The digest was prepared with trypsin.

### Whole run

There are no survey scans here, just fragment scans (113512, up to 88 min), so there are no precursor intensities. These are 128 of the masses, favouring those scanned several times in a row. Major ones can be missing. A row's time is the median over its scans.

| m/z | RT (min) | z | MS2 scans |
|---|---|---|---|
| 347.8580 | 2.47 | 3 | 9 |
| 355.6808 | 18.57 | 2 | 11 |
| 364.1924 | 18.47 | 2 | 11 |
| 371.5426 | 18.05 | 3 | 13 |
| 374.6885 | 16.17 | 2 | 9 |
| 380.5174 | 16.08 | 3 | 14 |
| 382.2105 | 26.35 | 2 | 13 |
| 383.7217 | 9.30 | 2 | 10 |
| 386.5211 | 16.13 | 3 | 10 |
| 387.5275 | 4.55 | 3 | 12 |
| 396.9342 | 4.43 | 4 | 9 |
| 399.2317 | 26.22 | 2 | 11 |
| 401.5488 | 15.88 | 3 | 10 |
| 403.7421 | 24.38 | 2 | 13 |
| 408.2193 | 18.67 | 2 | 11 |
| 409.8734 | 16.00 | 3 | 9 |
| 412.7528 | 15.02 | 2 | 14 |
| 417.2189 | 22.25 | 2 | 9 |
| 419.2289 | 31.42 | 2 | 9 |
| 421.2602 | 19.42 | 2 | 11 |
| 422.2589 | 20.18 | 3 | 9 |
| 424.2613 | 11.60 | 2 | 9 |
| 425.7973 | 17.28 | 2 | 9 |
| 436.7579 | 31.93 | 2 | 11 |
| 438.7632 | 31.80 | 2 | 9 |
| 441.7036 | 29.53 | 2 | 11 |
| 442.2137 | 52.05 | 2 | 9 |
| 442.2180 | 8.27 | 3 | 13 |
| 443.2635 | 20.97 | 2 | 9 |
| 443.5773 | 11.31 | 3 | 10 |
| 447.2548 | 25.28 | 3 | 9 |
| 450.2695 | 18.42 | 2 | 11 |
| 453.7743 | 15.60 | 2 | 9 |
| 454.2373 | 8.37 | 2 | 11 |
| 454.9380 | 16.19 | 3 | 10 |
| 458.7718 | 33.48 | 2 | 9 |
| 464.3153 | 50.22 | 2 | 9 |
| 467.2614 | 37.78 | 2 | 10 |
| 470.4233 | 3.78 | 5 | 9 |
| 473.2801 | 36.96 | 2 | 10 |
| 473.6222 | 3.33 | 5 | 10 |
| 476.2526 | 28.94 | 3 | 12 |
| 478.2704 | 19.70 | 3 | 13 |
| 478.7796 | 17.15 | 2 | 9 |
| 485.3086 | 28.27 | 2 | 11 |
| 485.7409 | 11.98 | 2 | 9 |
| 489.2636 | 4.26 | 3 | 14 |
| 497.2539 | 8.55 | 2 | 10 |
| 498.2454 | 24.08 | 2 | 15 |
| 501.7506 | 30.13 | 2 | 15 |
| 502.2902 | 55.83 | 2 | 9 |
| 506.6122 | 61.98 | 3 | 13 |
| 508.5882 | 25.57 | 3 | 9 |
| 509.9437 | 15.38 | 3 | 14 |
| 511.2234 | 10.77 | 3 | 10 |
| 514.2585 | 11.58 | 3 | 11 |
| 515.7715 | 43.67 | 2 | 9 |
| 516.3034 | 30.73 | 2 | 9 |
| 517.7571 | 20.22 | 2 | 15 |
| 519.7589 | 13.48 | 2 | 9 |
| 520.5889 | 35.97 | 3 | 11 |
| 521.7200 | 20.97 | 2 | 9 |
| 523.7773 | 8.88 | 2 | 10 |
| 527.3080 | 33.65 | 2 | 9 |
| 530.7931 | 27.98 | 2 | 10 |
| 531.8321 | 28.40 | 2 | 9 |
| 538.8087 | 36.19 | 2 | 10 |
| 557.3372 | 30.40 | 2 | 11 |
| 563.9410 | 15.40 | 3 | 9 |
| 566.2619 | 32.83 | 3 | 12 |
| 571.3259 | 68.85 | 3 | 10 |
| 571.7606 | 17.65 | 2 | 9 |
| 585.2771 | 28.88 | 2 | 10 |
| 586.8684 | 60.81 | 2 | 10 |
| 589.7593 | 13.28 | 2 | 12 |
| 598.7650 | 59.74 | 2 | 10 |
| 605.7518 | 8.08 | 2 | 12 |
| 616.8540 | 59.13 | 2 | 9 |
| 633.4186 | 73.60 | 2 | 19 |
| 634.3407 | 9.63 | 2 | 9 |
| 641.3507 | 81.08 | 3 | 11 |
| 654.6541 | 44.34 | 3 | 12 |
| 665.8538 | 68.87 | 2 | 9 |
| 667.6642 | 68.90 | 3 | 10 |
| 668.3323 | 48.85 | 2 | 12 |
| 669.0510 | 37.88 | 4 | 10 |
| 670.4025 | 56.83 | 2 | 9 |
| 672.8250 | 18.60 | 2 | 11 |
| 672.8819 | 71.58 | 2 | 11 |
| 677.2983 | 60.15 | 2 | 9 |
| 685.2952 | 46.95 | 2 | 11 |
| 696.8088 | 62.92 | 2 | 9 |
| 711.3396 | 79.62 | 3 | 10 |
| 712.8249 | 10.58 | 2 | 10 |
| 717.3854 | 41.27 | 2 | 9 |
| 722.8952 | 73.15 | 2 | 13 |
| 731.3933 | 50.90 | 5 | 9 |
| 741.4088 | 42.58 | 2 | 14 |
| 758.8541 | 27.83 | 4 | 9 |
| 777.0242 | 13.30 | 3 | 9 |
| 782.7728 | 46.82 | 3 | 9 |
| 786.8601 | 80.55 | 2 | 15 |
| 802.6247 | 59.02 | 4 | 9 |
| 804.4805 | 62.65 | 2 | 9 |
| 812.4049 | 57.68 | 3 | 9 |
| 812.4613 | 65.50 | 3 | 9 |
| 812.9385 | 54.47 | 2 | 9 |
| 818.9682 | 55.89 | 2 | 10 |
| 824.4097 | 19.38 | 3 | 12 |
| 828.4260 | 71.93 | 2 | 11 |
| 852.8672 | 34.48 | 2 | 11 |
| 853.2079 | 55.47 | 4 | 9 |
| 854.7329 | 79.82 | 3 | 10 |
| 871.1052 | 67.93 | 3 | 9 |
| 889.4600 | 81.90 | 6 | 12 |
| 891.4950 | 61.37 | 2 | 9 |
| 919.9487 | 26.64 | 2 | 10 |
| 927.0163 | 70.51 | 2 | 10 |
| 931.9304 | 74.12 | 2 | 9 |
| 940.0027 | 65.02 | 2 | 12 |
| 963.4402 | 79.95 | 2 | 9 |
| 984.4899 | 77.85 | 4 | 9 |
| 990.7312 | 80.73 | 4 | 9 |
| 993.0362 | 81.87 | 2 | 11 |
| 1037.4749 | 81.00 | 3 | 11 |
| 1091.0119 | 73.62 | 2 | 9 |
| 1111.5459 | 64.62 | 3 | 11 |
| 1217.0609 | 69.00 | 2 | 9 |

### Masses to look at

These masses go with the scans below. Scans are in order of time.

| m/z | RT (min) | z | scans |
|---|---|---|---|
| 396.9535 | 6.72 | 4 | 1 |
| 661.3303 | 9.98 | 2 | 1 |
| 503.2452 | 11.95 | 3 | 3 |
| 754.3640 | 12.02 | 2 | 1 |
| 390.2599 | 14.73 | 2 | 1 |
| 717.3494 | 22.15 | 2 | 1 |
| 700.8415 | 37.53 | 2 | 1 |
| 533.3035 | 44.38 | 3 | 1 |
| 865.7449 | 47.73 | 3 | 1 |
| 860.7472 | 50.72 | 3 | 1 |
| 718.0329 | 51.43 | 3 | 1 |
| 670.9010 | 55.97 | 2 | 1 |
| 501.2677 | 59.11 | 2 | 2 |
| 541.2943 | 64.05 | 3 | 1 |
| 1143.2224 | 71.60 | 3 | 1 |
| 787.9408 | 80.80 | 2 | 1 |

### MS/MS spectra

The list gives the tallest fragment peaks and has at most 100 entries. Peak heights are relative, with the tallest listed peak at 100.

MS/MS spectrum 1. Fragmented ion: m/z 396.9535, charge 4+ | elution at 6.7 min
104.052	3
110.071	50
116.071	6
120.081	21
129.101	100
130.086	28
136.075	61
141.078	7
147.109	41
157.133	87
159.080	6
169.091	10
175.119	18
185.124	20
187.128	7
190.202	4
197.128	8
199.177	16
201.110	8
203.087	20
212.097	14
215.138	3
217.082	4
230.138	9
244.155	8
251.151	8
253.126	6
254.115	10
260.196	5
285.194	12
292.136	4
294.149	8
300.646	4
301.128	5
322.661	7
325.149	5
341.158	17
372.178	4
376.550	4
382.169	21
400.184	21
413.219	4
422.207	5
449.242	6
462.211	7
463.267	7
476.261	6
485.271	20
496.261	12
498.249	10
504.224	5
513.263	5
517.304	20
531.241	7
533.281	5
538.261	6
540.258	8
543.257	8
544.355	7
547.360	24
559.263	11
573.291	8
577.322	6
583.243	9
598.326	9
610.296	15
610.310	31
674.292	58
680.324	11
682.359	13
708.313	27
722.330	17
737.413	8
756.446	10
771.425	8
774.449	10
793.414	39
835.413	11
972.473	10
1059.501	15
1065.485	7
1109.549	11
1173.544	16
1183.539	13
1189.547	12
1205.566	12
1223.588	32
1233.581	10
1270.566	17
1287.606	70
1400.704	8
Peak assignments: y2 +M(ox)K 294.149; y3 +Q 422.207; y4 +H 559.263; y5 +Y 722.330; y6 +L 835.413; y7 +H 972.473; y8 +S 1059.501; y9 +N 1173.544; y10 +N 1287.606; y1-H2O 129.101; y1-NH3 130.086; y9-CH4SO 1109.549; y10-CH4SO 1223.588; y10-NH3 1270.566; b10-H2O(2+) 573.291; a2 157.133; imm. M 104.052; imm. H 110.071; imm. Y 136.075
Candidate: ALLNNSHLYHQM(ox)K
Probability correct: 99%

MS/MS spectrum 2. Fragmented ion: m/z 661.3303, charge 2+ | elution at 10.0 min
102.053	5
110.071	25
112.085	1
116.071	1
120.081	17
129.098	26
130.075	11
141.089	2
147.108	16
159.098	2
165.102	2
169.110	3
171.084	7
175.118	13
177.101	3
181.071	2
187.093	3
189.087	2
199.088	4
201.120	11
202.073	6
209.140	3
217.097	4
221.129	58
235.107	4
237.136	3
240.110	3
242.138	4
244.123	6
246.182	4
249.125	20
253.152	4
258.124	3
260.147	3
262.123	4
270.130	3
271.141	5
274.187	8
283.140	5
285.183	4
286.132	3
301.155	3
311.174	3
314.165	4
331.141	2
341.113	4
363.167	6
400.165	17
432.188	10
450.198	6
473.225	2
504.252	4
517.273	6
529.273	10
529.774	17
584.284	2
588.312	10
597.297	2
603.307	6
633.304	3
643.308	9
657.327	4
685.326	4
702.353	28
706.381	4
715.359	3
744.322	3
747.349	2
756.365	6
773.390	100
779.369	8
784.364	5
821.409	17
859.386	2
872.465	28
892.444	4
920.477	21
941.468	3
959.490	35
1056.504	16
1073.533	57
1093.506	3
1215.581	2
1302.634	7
Peak assignments: y1 +R 175.118; y2 +V 274.187; y4 +NE 517.273; y5 +A 588.312; y6 +N 702.353; y7 +A 773.390; y8 +V 872.465; y9 +S 959.490; y10 +N 1073.533; b2 +TF 249.125; b3 +N 363.167; b4 +S 450.198; y6-NH3 685.326; y7-NH3 756.365; y10-NH3 1056.504; b4-H2O 432.188; a2 221.129; imm. F 120.081
Candidate: TFNSVANANEVR
Probability correct: 99%

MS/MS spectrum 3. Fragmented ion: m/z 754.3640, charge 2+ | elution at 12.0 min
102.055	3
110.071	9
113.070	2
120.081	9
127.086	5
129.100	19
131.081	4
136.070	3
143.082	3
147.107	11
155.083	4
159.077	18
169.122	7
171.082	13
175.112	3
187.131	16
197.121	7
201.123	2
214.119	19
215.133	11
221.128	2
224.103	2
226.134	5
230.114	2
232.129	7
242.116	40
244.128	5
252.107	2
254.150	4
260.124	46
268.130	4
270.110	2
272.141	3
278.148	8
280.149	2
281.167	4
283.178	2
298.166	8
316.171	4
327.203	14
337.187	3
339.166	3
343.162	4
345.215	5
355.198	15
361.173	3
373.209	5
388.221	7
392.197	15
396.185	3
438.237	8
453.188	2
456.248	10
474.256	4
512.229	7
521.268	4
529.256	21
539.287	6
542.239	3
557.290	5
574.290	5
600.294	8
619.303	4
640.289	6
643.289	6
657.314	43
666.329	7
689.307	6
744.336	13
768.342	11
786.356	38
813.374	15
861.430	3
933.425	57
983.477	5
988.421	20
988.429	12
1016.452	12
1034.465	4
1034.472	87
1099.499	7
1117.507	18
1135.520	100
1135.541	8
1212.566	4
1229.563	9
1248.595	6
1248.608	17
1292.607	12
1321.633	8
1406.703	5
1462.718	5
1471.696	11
Peak assignments: y3 +NMK 392.197; y4 +H 529.256; y5 +A 600.294; y6 +G 657.314; y7 +E 786.356; y8 +F 933.425; y9 +T 1034.472; y10 +T 1135.520; y11 +L 1248.608; b2 +TG 159.077; b3 +T 260.124; b4 +L 373.209; b5 +T 474.256; y4-NH3 512.229; y6-NH3 640.289; y7-H2O 768.342; y10-H2O 1117.507; y12-H2O(2+) 666.329; b3-H2O 242.116; b4-H2O 355.198; b5-H2O 456.248; b6-H2O 557.290; b12-H2O 1212.566; a2 131.081; a3 232.129; a4 345.215; internal HN 252.107; imm. E 102.055; imm. H 110.071; imm. F 120.081
Candidate: TGTLTTFEGAHNMK
Probability correct: 99%

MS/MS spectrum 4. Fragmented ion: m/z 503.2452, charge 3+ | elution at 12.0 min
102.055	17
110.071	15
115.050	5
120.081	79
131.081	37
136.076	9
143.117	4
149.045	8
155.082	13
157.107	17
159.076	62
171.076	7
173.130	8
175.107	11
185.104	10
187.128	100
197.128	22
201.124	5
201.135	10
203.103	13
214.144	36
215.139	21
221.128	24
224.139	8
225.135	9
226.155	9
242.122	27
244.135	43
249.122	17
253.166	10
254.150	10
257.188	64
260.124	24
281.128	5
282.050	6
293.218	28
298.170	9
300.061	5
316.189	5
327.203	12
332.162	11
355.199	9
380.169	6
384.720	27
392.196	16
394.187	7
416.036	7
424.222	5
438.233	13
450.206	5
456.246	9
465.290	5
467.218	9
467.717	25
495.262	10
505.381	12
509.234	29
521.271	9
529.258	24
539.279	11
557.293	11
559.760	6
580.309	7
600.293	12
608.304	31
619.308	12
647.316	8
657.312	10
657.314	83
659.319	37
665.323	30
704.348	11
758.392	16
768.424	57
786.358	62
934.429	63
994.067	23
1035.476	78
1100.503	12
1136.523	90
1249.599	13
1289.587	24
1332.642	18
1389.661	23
Same neutral mass as scan 3, in a different charge state and at about the same time. Shared peaks include scan 3's b2, b3, y3, y4, y5, y6 and y7.
Peak assignments: y3 +NMK 392.196; y4 +H 529.258; y5 +A 600.293; y6 +G 657.314; y7 +E 786.358; y8(2+) +F 467.218; b2 +TG 159.076; b3 +T 260.124; y12-NH3 1332.642; y13-NH3 1389.661; b4-H2O 355.199; b5-H2O 456.246; b6-H2O 557.293; a2 131.081; internal TLT 316.189; internal GAHN 380.169; imm. E 102.055; imm. H 110.071; imm. F 120.081
Candidate: TGTLTTFEGAHNMK
Probability correct: 99%

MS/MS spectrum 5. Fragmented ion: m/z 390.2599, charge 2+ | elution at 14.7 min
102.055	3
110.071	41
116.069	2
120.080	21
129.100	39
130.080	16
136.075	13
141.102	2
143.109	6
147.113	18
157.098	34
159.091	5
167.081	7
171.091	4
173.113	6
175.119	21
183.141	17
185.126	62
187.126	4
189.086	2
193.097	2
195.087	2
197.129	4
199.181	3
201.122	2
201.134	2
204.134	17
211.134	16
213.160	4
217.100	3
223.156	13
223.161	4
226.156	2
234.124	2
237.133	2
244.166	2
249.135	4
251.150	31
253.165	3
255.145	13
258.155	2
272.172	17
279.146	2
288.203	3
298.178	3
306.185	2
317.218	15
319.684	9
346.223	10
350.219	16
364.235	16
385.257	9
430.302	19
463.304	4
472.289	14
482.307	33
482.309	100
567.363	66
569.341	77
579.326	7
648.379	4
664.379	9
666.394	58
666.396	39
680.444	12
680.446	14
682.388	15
Peak assignments: y1 +K 147.113; y2 +G 204.134; y3 +L 317.218; y4 +L 430.302; y5 +H 567.363; y6 +L 680.446; b2 +VL 213.160; b3 +H 350.219; b4 +L 463.304; internal LHL 364.235; imm. H 110.071
Candidate: VLHLLGK
Probability correct: 99%
Likely also present: IPSPLPR, 2+, precursor 390.24. Ions: y1 175.119; y2 272.172; b3 298.178; y3 385.257; y4 482.309; y5 569.341; y6 666.394

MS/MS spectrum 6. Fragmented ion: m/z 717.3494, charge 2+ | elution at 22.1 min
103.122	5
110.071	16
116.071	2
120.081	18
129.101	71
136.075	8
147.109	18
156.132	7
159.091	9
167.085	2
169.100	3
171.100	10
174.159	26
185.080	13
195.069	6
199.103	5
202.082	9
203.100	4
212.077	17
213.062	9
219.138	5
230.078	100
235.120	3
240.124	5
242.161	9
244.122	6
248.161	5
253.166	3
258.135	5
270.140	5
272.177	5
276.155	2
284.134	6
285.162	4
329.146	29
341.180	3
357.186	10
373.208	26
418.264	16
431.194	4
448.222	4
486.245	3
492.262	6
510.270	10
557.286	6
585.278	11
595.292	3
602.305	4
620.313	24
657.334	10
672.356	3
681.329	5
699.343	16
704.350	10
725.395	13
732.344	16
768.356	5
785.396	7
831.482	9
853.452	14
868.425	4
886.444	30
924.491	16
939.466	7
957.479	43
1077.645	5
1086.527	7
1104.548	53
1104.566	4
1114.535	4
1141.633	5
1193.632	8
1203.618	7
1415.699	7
Peak assignments: y2 +EK 276.155; y3 +P 373.208; y4 +H 510.270; y5 +F 657.334; y6 +Q 785.396; y7 +T 886.444; y8 +A 957.479; y9 +F 1104.548; y10 +V 1203.618; y10(2+) 602.305; b2 +DN 230.078; b3 +V 329.146; y1-H2O 129.101; y4-H2O 492.262; y7-H2O 868.425; y8-H2O 939.466; y9-H2O 1086.527; a2 202.082; internal HP 235.120; internal FATQ 448.222; imm. H 110.071; imm. F 120.081
Candidate: DNVFATQFHPEK as its M+1 isotope
Probability correct: 99%

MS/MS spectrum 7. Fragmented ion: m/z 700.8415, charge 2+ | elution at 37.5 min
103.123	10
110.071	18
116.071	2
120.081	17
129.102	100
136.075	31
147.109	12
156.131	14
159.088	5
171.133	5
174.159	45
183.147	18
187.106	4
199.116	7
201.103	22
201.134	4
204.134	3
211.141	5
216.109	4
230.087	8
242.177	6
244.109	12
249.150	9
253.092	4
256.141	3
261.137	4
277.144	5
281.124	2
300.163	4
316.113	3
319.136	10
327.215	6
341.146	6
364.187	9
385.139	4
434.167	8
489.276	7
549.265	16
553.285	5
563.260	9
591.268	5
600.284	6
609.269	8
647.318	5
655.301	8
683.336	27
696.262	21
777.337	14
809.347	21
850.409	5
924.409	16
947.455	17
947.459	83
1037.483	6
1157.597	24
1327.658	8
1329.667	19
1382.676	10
Peak assignments: y2 +GK 204.134; y8 777.337; y9 +F 924.409; y10 +L 1037.483; b3 +SIY 364.187; y1-H2O 129.102; y2-NH3 187.106; imm. F 120.081; imm. Y 136.075
Candidate: SIYLFTGNDAN(deam)GK
Probability correct: 45%
Alternative assignments: SIYLFTGN(deam)DANGK, probability 20%
Too few site-determining ions to place the modification firmly.

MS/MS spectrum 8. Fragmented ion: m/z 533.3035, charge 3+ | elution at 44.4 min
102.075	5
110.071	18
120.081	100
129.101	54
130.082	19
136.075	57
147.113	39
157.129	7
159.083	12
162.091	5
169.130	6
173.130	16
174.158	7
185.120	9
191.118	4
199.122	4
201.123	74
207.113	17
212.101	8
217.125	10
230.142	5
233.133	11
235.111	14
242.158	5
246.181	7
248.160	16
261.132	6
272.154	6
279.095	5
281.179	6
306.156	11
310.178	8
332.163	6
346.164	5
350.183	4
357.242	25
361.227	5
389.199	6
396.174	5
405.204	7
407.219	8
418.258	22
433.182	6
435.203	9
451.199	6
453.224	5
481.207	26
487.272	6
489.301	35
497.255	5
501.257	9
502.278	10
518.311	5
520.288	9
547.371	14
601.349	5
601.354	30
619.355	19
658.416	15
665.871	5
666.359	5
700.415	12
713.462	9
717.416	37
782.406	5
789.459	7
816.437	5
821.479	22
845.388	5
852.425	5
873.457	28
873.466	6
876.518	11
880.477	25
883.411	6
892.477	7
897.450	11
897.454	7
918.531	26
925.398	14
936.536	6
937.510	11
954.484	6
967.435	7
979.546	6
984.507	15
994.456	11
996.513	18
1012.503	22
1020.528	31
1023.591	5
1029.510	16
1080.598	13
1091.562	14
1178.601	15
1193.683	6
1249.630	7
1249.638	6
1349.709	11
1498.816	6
Peak assignments: y1 +K 147.113; y2 +T 248.160; y4 +GL 418.258; y5 +A 489.301; y7 +DI 717.416; y8 +Y 880.477; y9 +V 979.546; y10 +T 1080.598; y11 +L 1193.683; y12(2+) +H 665.871; y14 +PA 1498.816; b5 518.311; b6 +T 619.355; b6(2+) 310.178; b9 +VYD 996.513; y1-H2O 129.101; y4-NH3(2+) 201.123; b6-H2O 601.349; b7-H2O 700.415; a2 169.130; internal PAH 306.156; internal PAHLT 520.288; imm. H 110.071; imm. Y 136.075
Candidate: VPAHLTVYDIAGLTK
Probability correct: 99%

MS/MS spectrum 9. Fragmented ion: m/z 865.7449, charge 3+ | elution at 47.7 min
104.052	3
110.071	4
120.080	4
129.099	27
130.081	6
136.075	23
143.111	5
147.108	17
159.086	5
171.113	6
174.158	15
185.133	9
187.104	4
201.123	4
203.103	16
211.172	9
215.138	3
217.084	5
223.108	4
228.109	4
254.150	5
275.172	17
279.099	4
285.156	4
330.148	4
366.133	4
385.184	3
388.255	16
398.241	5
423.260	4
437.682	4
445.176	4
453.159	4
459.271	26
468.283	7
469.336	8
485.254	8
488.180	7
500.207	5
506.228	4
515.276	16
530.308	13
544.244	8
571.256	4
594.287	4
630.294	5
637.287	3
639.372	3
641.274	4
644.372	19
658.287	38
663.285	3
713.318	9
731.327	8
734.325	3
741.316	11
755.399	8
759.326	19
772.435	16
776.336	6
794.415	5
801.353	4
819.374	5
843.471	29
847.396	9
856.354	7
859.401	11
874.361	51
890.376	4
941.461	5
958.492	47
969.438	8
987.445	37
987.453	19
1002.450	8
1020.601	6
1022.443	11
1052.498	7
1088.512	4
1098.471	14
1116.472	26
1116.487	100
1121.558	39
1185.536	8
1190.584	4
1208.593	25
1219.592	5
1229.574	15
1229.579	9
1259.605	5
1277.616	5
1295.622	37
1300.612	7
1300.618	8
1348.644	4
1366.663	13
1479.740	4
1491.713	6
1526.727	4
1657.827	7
Peak assignments: y2 +QK 275.172; y3 +I 388.255; y6 +NAA 644.372; y7 +Q 772.435; y8 +A 843.471; y9 +D 958.492; y10 +Y 1121.558; y11 +S 1208.593; y12 +S 1295.622; y13 +A 1366.663; y14 +L 1479.740; b4 488.180; b6 +AV 658.287; b7 +T 759.326; b8 +D 874.361; b9 +L 987.445; b10 +E 1116.487; b11 +L 1229.574; b12 +A 1300.612; y7-NH3 755.399; y9-NH3 941.461; y11-H2O 1190.584; y12-H2O 1277.616; y13-H2O 1348.644; b6-CH4SO 594.287; b7-H2O 741.316; b8-H2O 856.354; b9-H2O 969.438; b10-H2O 1098.471; a6 630.294; internal AV 171.113; internal VT 201.123; internal TD 217.084; internal YD 279.099; internal AQNA 385.184; internal SSYD 453.159; imm. M 104.052; imm. Y 136.075
Candidate: PNEM(ox)AVTDLELASSYDAQNAAIQK
Probability correct: 40%
Alternative assignments: NPEM(ox)AVTDLELASSYDAQNAAIQK, probability 35%
The peaks leave doubt about the order of one residue pair.

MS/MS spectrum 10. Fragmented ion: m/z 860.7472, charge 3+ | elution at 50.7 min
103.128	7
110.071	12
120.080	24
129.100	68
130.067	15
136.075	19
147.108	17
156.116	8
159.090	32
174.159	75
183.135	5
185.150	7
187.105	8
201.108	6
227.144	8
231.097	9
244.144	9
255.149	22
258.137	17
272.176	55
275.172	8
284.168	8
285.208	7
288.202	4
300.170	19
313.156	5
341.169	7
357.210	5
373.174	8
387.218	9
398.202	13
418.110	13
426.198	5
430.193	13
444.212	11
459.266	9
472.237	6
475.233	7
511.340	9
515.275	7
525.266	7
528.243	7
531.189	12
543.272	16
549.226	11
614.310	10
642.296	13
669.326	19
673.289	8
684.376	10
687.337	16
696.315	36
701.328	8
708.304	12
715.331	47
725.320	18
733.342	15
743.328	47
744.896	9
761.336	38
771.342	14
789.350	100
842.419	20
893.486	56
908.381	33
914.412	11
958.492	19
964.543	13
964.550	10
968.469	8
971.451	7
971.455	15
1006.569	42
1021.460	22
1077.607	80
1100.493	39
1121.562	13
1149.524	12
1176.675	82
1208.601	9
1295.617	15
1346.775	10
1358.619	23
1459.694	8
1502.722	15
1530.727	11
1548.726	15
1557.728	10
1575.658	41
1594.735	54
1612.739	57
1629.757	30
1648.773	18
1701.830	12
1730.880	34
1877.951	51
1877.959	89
Peak assignments: y2 +QK 275.172; y9 958.492; y10 +Y 1121.562; y11 +S 1208.601; y12 +S 1295.617; b6 642.296; b7 +T 743.328; b9 +DL 971.451; b10 +E 1100.493; b7-H2O 725.320; a3 313.156; imm. Y 136.075
Candidate: NPEMAVTDLELASSYDAQNAAIQK as its M+1 isotope
Probability correct: 90%

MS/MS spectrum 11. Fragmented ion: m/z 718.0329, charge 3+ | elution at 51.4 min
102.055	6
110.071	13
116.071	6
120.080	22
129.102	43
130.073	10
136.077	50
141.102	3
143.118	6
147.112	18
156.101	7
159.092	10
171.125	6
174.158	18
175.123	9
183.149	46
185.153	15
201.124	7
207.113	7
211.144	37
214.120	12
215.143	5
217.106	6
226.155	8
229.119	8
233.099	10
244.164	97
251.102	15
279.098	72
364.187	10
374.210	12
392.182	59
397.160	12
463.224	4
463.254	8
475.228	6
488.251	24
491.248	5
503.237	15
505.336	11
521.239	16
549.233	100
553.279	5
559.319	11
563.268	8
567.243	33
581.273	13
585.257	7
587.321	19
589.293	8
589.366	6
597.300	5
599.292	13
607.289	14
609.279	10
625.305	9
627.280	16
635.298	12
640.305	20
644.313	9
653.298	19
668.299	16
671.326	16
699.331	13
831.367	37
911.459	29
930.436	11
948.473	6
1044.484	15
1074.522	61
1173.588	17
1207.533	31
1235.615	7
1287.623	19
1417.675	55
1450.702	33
Peak assignments: y1 +K 147.112; y2 +P 244.164; y5 +GSD 503.237; y6 +H 640.305; y9 +GTL 911.459; y10 +Y 1074.522; y11 +V 1173.588; y12 +N 1287.623; y12(2+) 644.313; y13 +Y 1450.702; b2 +YD 279.098; b3 +I 392.182; b4 +V 491.248; y1-H2O 129.102; y2-H2O 226.155; a2 251.102; a3 364.187; a4 463.254; internal PIYN 488.251; internal PIYNV 587.321; imm. H 110.071; imm. Y 136.077
Candidate: YDIVPIYNVYGTLHGSDPK as its M+1 isotope
Probability correct: 99%

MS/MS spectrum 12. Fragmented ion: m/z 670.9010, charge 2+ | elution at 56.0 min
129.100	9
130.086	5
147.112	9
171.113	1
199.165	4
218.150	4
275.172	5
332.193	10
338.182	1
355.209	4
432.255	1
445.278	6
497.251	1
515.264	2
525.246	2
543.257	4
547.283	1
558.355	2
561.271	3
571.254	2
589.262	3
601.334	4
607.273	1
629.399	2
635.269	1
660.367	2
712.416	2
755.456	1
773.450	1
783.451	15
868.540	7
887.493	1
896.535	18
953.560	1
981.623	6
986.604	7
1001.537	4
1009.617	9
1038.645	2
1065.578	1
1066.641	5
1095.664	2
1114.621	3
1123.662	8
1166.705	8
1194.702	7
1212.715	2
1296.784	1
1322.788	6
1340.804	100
Peak assignments: y1 +K 147.112; y2 +A 218.150; y3 +G 275.172; y4 +G 332.193; y5 +L 445.278; y7 +AI 629.399; y10 +PFL 986.604; b3 +PTR 355.209; b6 +PFL 712.416; b7 +A 783.451; b8 +I 896.535; b9 +L 1009.617; b10 +G 1066.641; b11 +G 1123.662; b12 +A 1194.702; y1-NH3 130.086; b3-NH3 338.182; a2 171.113; a7 755.456; a8 868.540; a9 981.623; a10 1038.645; a11 1095.664; a12 1166.705; parent 1340.804
Candidate: PTRPFLAILGGAK
Probability correct: 90%

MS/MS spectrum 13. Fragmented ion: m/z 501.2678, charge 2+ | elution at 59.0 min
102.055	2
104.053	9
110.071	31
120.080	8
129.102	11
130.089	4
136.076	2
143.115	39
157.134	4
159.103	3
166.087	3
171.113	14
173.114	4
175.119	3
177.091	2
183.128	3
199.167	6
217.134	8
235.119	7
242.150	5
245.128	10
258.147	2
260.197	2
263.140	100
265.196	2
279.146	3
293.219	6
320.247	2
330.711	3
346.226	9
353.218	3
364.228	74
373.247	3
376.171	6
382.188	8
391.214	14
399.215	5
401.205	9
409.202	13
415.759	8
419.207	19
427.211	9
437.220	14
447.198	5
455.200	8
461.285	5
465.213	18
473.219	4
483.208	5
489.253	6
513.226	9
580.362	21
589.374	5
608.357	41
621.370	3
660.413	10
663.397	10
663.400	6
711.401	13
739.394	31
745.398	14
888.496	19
Peak assignments: y1 +F 166.087; y2 +P 263.140; b3 +LIH 364.228; b4 +P 461.285; b5 +F 608.357; b6 +M 739.394; y2-H2O 245.128; y3-H2O 376.171; b3-H2O 346.226; a5 580.362; a6 711.401; internal HP 235.119; internal HPF 382.188; internal PFMP 473.219; internal HPFM 513.226; imm. M 104.053; imm. H 110.071; imm. F 120.080
Candidate: LIHPFMPF
Probability correct: 95%

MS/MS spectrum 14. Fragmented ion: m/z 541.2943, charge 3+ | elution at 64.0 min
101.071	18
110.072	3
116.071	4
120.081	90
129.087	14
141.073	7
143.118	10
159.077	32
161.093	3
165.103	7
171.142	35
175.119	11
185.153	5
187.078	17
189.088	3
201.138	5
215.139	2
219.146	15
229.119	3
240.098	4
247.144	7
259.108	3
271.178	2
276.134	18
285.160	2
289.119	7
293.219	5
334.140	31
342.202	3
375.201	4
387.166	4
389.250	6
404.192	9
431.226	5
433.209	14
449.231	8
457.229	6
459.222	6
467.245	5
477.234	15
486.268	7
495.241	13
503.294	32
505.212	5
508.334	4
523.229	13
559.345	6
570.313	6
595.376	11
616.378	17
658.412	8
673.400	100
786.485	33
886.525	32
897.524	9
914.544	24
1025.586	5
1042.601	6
Peak assignments: y1 +R 175.119; y3 +TI 389.250; y4 +N 503.294; y5 +I 616.378; y6 +G 673.400; y7 +L 786.485; y8 +Q 914.544; y9 +Q 1042.601; b3 +DAF 334.140; b4 +V 433.209; y2-NH3 271.178; y4-NH3 486.268; y8-NH3 897.524; a2 159.077; internal TI 215.139; internal FV 247.144; internal FQ 276.134; internal VFQ 375.201; internal FQQ 404.192; imm. Q 101.071; imm. F 120.081
Candidate: DAFVFQQLGINTIR
Probability correct: 99%

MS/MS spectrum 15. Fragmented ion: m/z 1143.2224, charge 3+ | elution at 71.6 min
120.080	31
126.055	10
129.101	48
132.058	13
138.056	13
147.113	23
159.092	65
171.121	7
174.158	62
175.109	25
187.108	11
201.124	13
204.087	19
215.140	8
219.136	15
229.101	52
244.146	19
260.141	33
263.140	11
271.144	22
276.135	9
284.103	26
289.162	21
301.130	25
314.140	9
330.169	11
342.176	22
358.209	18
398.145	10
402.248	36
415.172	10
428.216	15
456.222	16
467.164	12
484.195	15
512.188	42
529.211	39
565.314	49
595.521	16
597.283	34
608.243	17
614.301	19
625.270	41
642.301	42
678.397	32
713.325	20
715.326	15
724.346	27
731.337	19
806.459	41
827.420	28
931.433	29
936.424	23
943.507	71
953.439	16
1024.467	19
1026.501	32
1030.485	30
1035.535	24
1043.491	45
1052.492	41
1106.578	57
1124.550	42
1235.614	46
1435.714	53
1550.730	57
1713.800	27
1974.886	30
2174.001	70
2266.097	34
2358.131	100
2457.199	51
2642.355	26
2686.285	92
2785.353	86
Peak assignments: y2 +NR 289.162; y3 +L 402.248; y4 +Y 565.314; y5 +L 678.397; y6 +Q 806.459; y7 +H 943.507; y8 +Y 1106.578; y9 +E 1235.614; y11 +AE 1435.714; y12 +D 1550.730; y13 +Y 1713.800; y15 +NF 1974.886; y17 +AQ 2174.001; y19 +AL 2358.131; y20 +V 2457.199; b2 +WN 301.130; b3 +N 415.172; b4 +N 529.211; b5 +I 642.301; b2-NH3 284.103; b3-NH3 398.145; b4-NH3 512.188; b5-NH3 625.270; b6-NH3 724.346; b8-H2O 953.439; b10-NH3 1124.550; internal VT 201.124; internal VTE 330.169; internal NNI 342.176; internal NNNI 456.222; imm. F 120.080; imm. W 159.092
Candidate: WNNNIVTEVALAQNFYDAEEYHQLYLNR
Probability correct: 90%

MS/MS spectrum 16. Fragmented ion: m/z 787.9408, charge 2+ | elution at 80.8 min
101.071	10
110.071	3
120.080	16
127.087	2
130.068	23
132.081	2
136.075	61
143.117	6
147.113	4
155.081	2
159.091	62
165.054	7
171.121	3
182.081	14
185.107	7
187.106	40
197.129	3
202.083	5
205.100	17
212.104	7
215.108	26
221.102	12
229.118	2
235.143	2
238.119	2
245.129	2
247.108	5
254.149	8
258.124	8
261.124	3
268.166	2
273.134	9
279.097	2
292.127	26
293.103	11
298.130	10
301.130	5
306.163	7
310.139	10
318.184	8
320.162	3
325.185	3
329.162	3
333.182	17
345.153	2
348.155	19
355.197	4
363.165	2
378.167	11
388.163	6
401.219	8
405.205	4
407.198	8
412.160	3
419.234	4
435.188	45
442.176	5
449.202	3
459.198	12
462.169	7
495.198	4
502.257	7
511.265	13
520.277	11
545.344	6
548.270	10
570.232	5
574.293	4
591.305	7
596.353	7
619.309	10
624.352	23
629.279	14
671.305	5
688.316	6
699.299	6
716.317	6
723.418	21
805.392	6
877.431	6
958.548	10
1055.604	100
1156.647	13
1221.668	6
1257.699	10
Peak assignments: y1 +K 147.113; y4 +IVW 545.344; y8 958.548; y9 +P 1055.604; y10 +T 1156.647; y11 +T 1257.699; b2 +FG 205.100; b3 +L 318.184; b4 +T 419.234; b5 +T 520.277; b4-H2O 401.219; b5-H2O 502.257; internal PGL 268.166; internal PGLG 325.185; internal PGLGW 511.265; internal PGLGWI 624.352; imm. F 120.080; imm. W 159.091
Candidate: FGLTTPGLGWIVWK
Probability correct: 99%

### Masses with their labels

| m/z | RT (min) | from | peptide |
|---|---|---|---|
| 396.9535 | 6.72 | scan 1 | ALLNNSHLYHQM(ox)K |
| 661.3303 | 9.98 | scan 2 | TFNSVANANEVR |
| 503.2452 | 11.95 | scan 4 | TGTLTTFEGAHNMK |
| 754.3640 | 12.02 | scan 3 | TGTLTTFEGAHNMK |
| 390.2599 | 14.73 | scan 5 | VLHLLGK |
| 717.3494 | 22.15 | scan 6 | DNVFATQFHPEK as its M+1 isotope |
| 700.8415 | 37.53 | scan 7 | SIYLFTGNDAN(deam)GK (only a guess) |
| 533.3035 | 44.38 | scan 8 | VPAHLTVYDIAGLTK |
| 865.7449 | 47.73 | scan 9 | PNEM(ox)AVTDLELASSYDAQNAAIQK (only a guess) |
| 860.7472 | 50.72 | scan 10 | NPEMAVTDLELASSYDAQNAAIQK as its M+1 isotope |
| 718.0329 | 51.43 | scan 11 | YDIVPIYNVYGTLHGSDPK as its M+1 isotope |
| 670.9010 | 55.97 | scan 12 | PTRPFLAILGGAK |
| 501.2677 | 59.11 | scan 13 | LIHPFMPF |
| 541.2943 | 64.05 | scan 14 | DAFVFQQLGINTIR |
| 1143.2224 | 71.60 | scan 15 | WNNNIVTEVALAQNFYDAEEYHQLYLNR |
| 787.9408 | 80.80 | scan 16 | FGLTTPGLGWIVWK |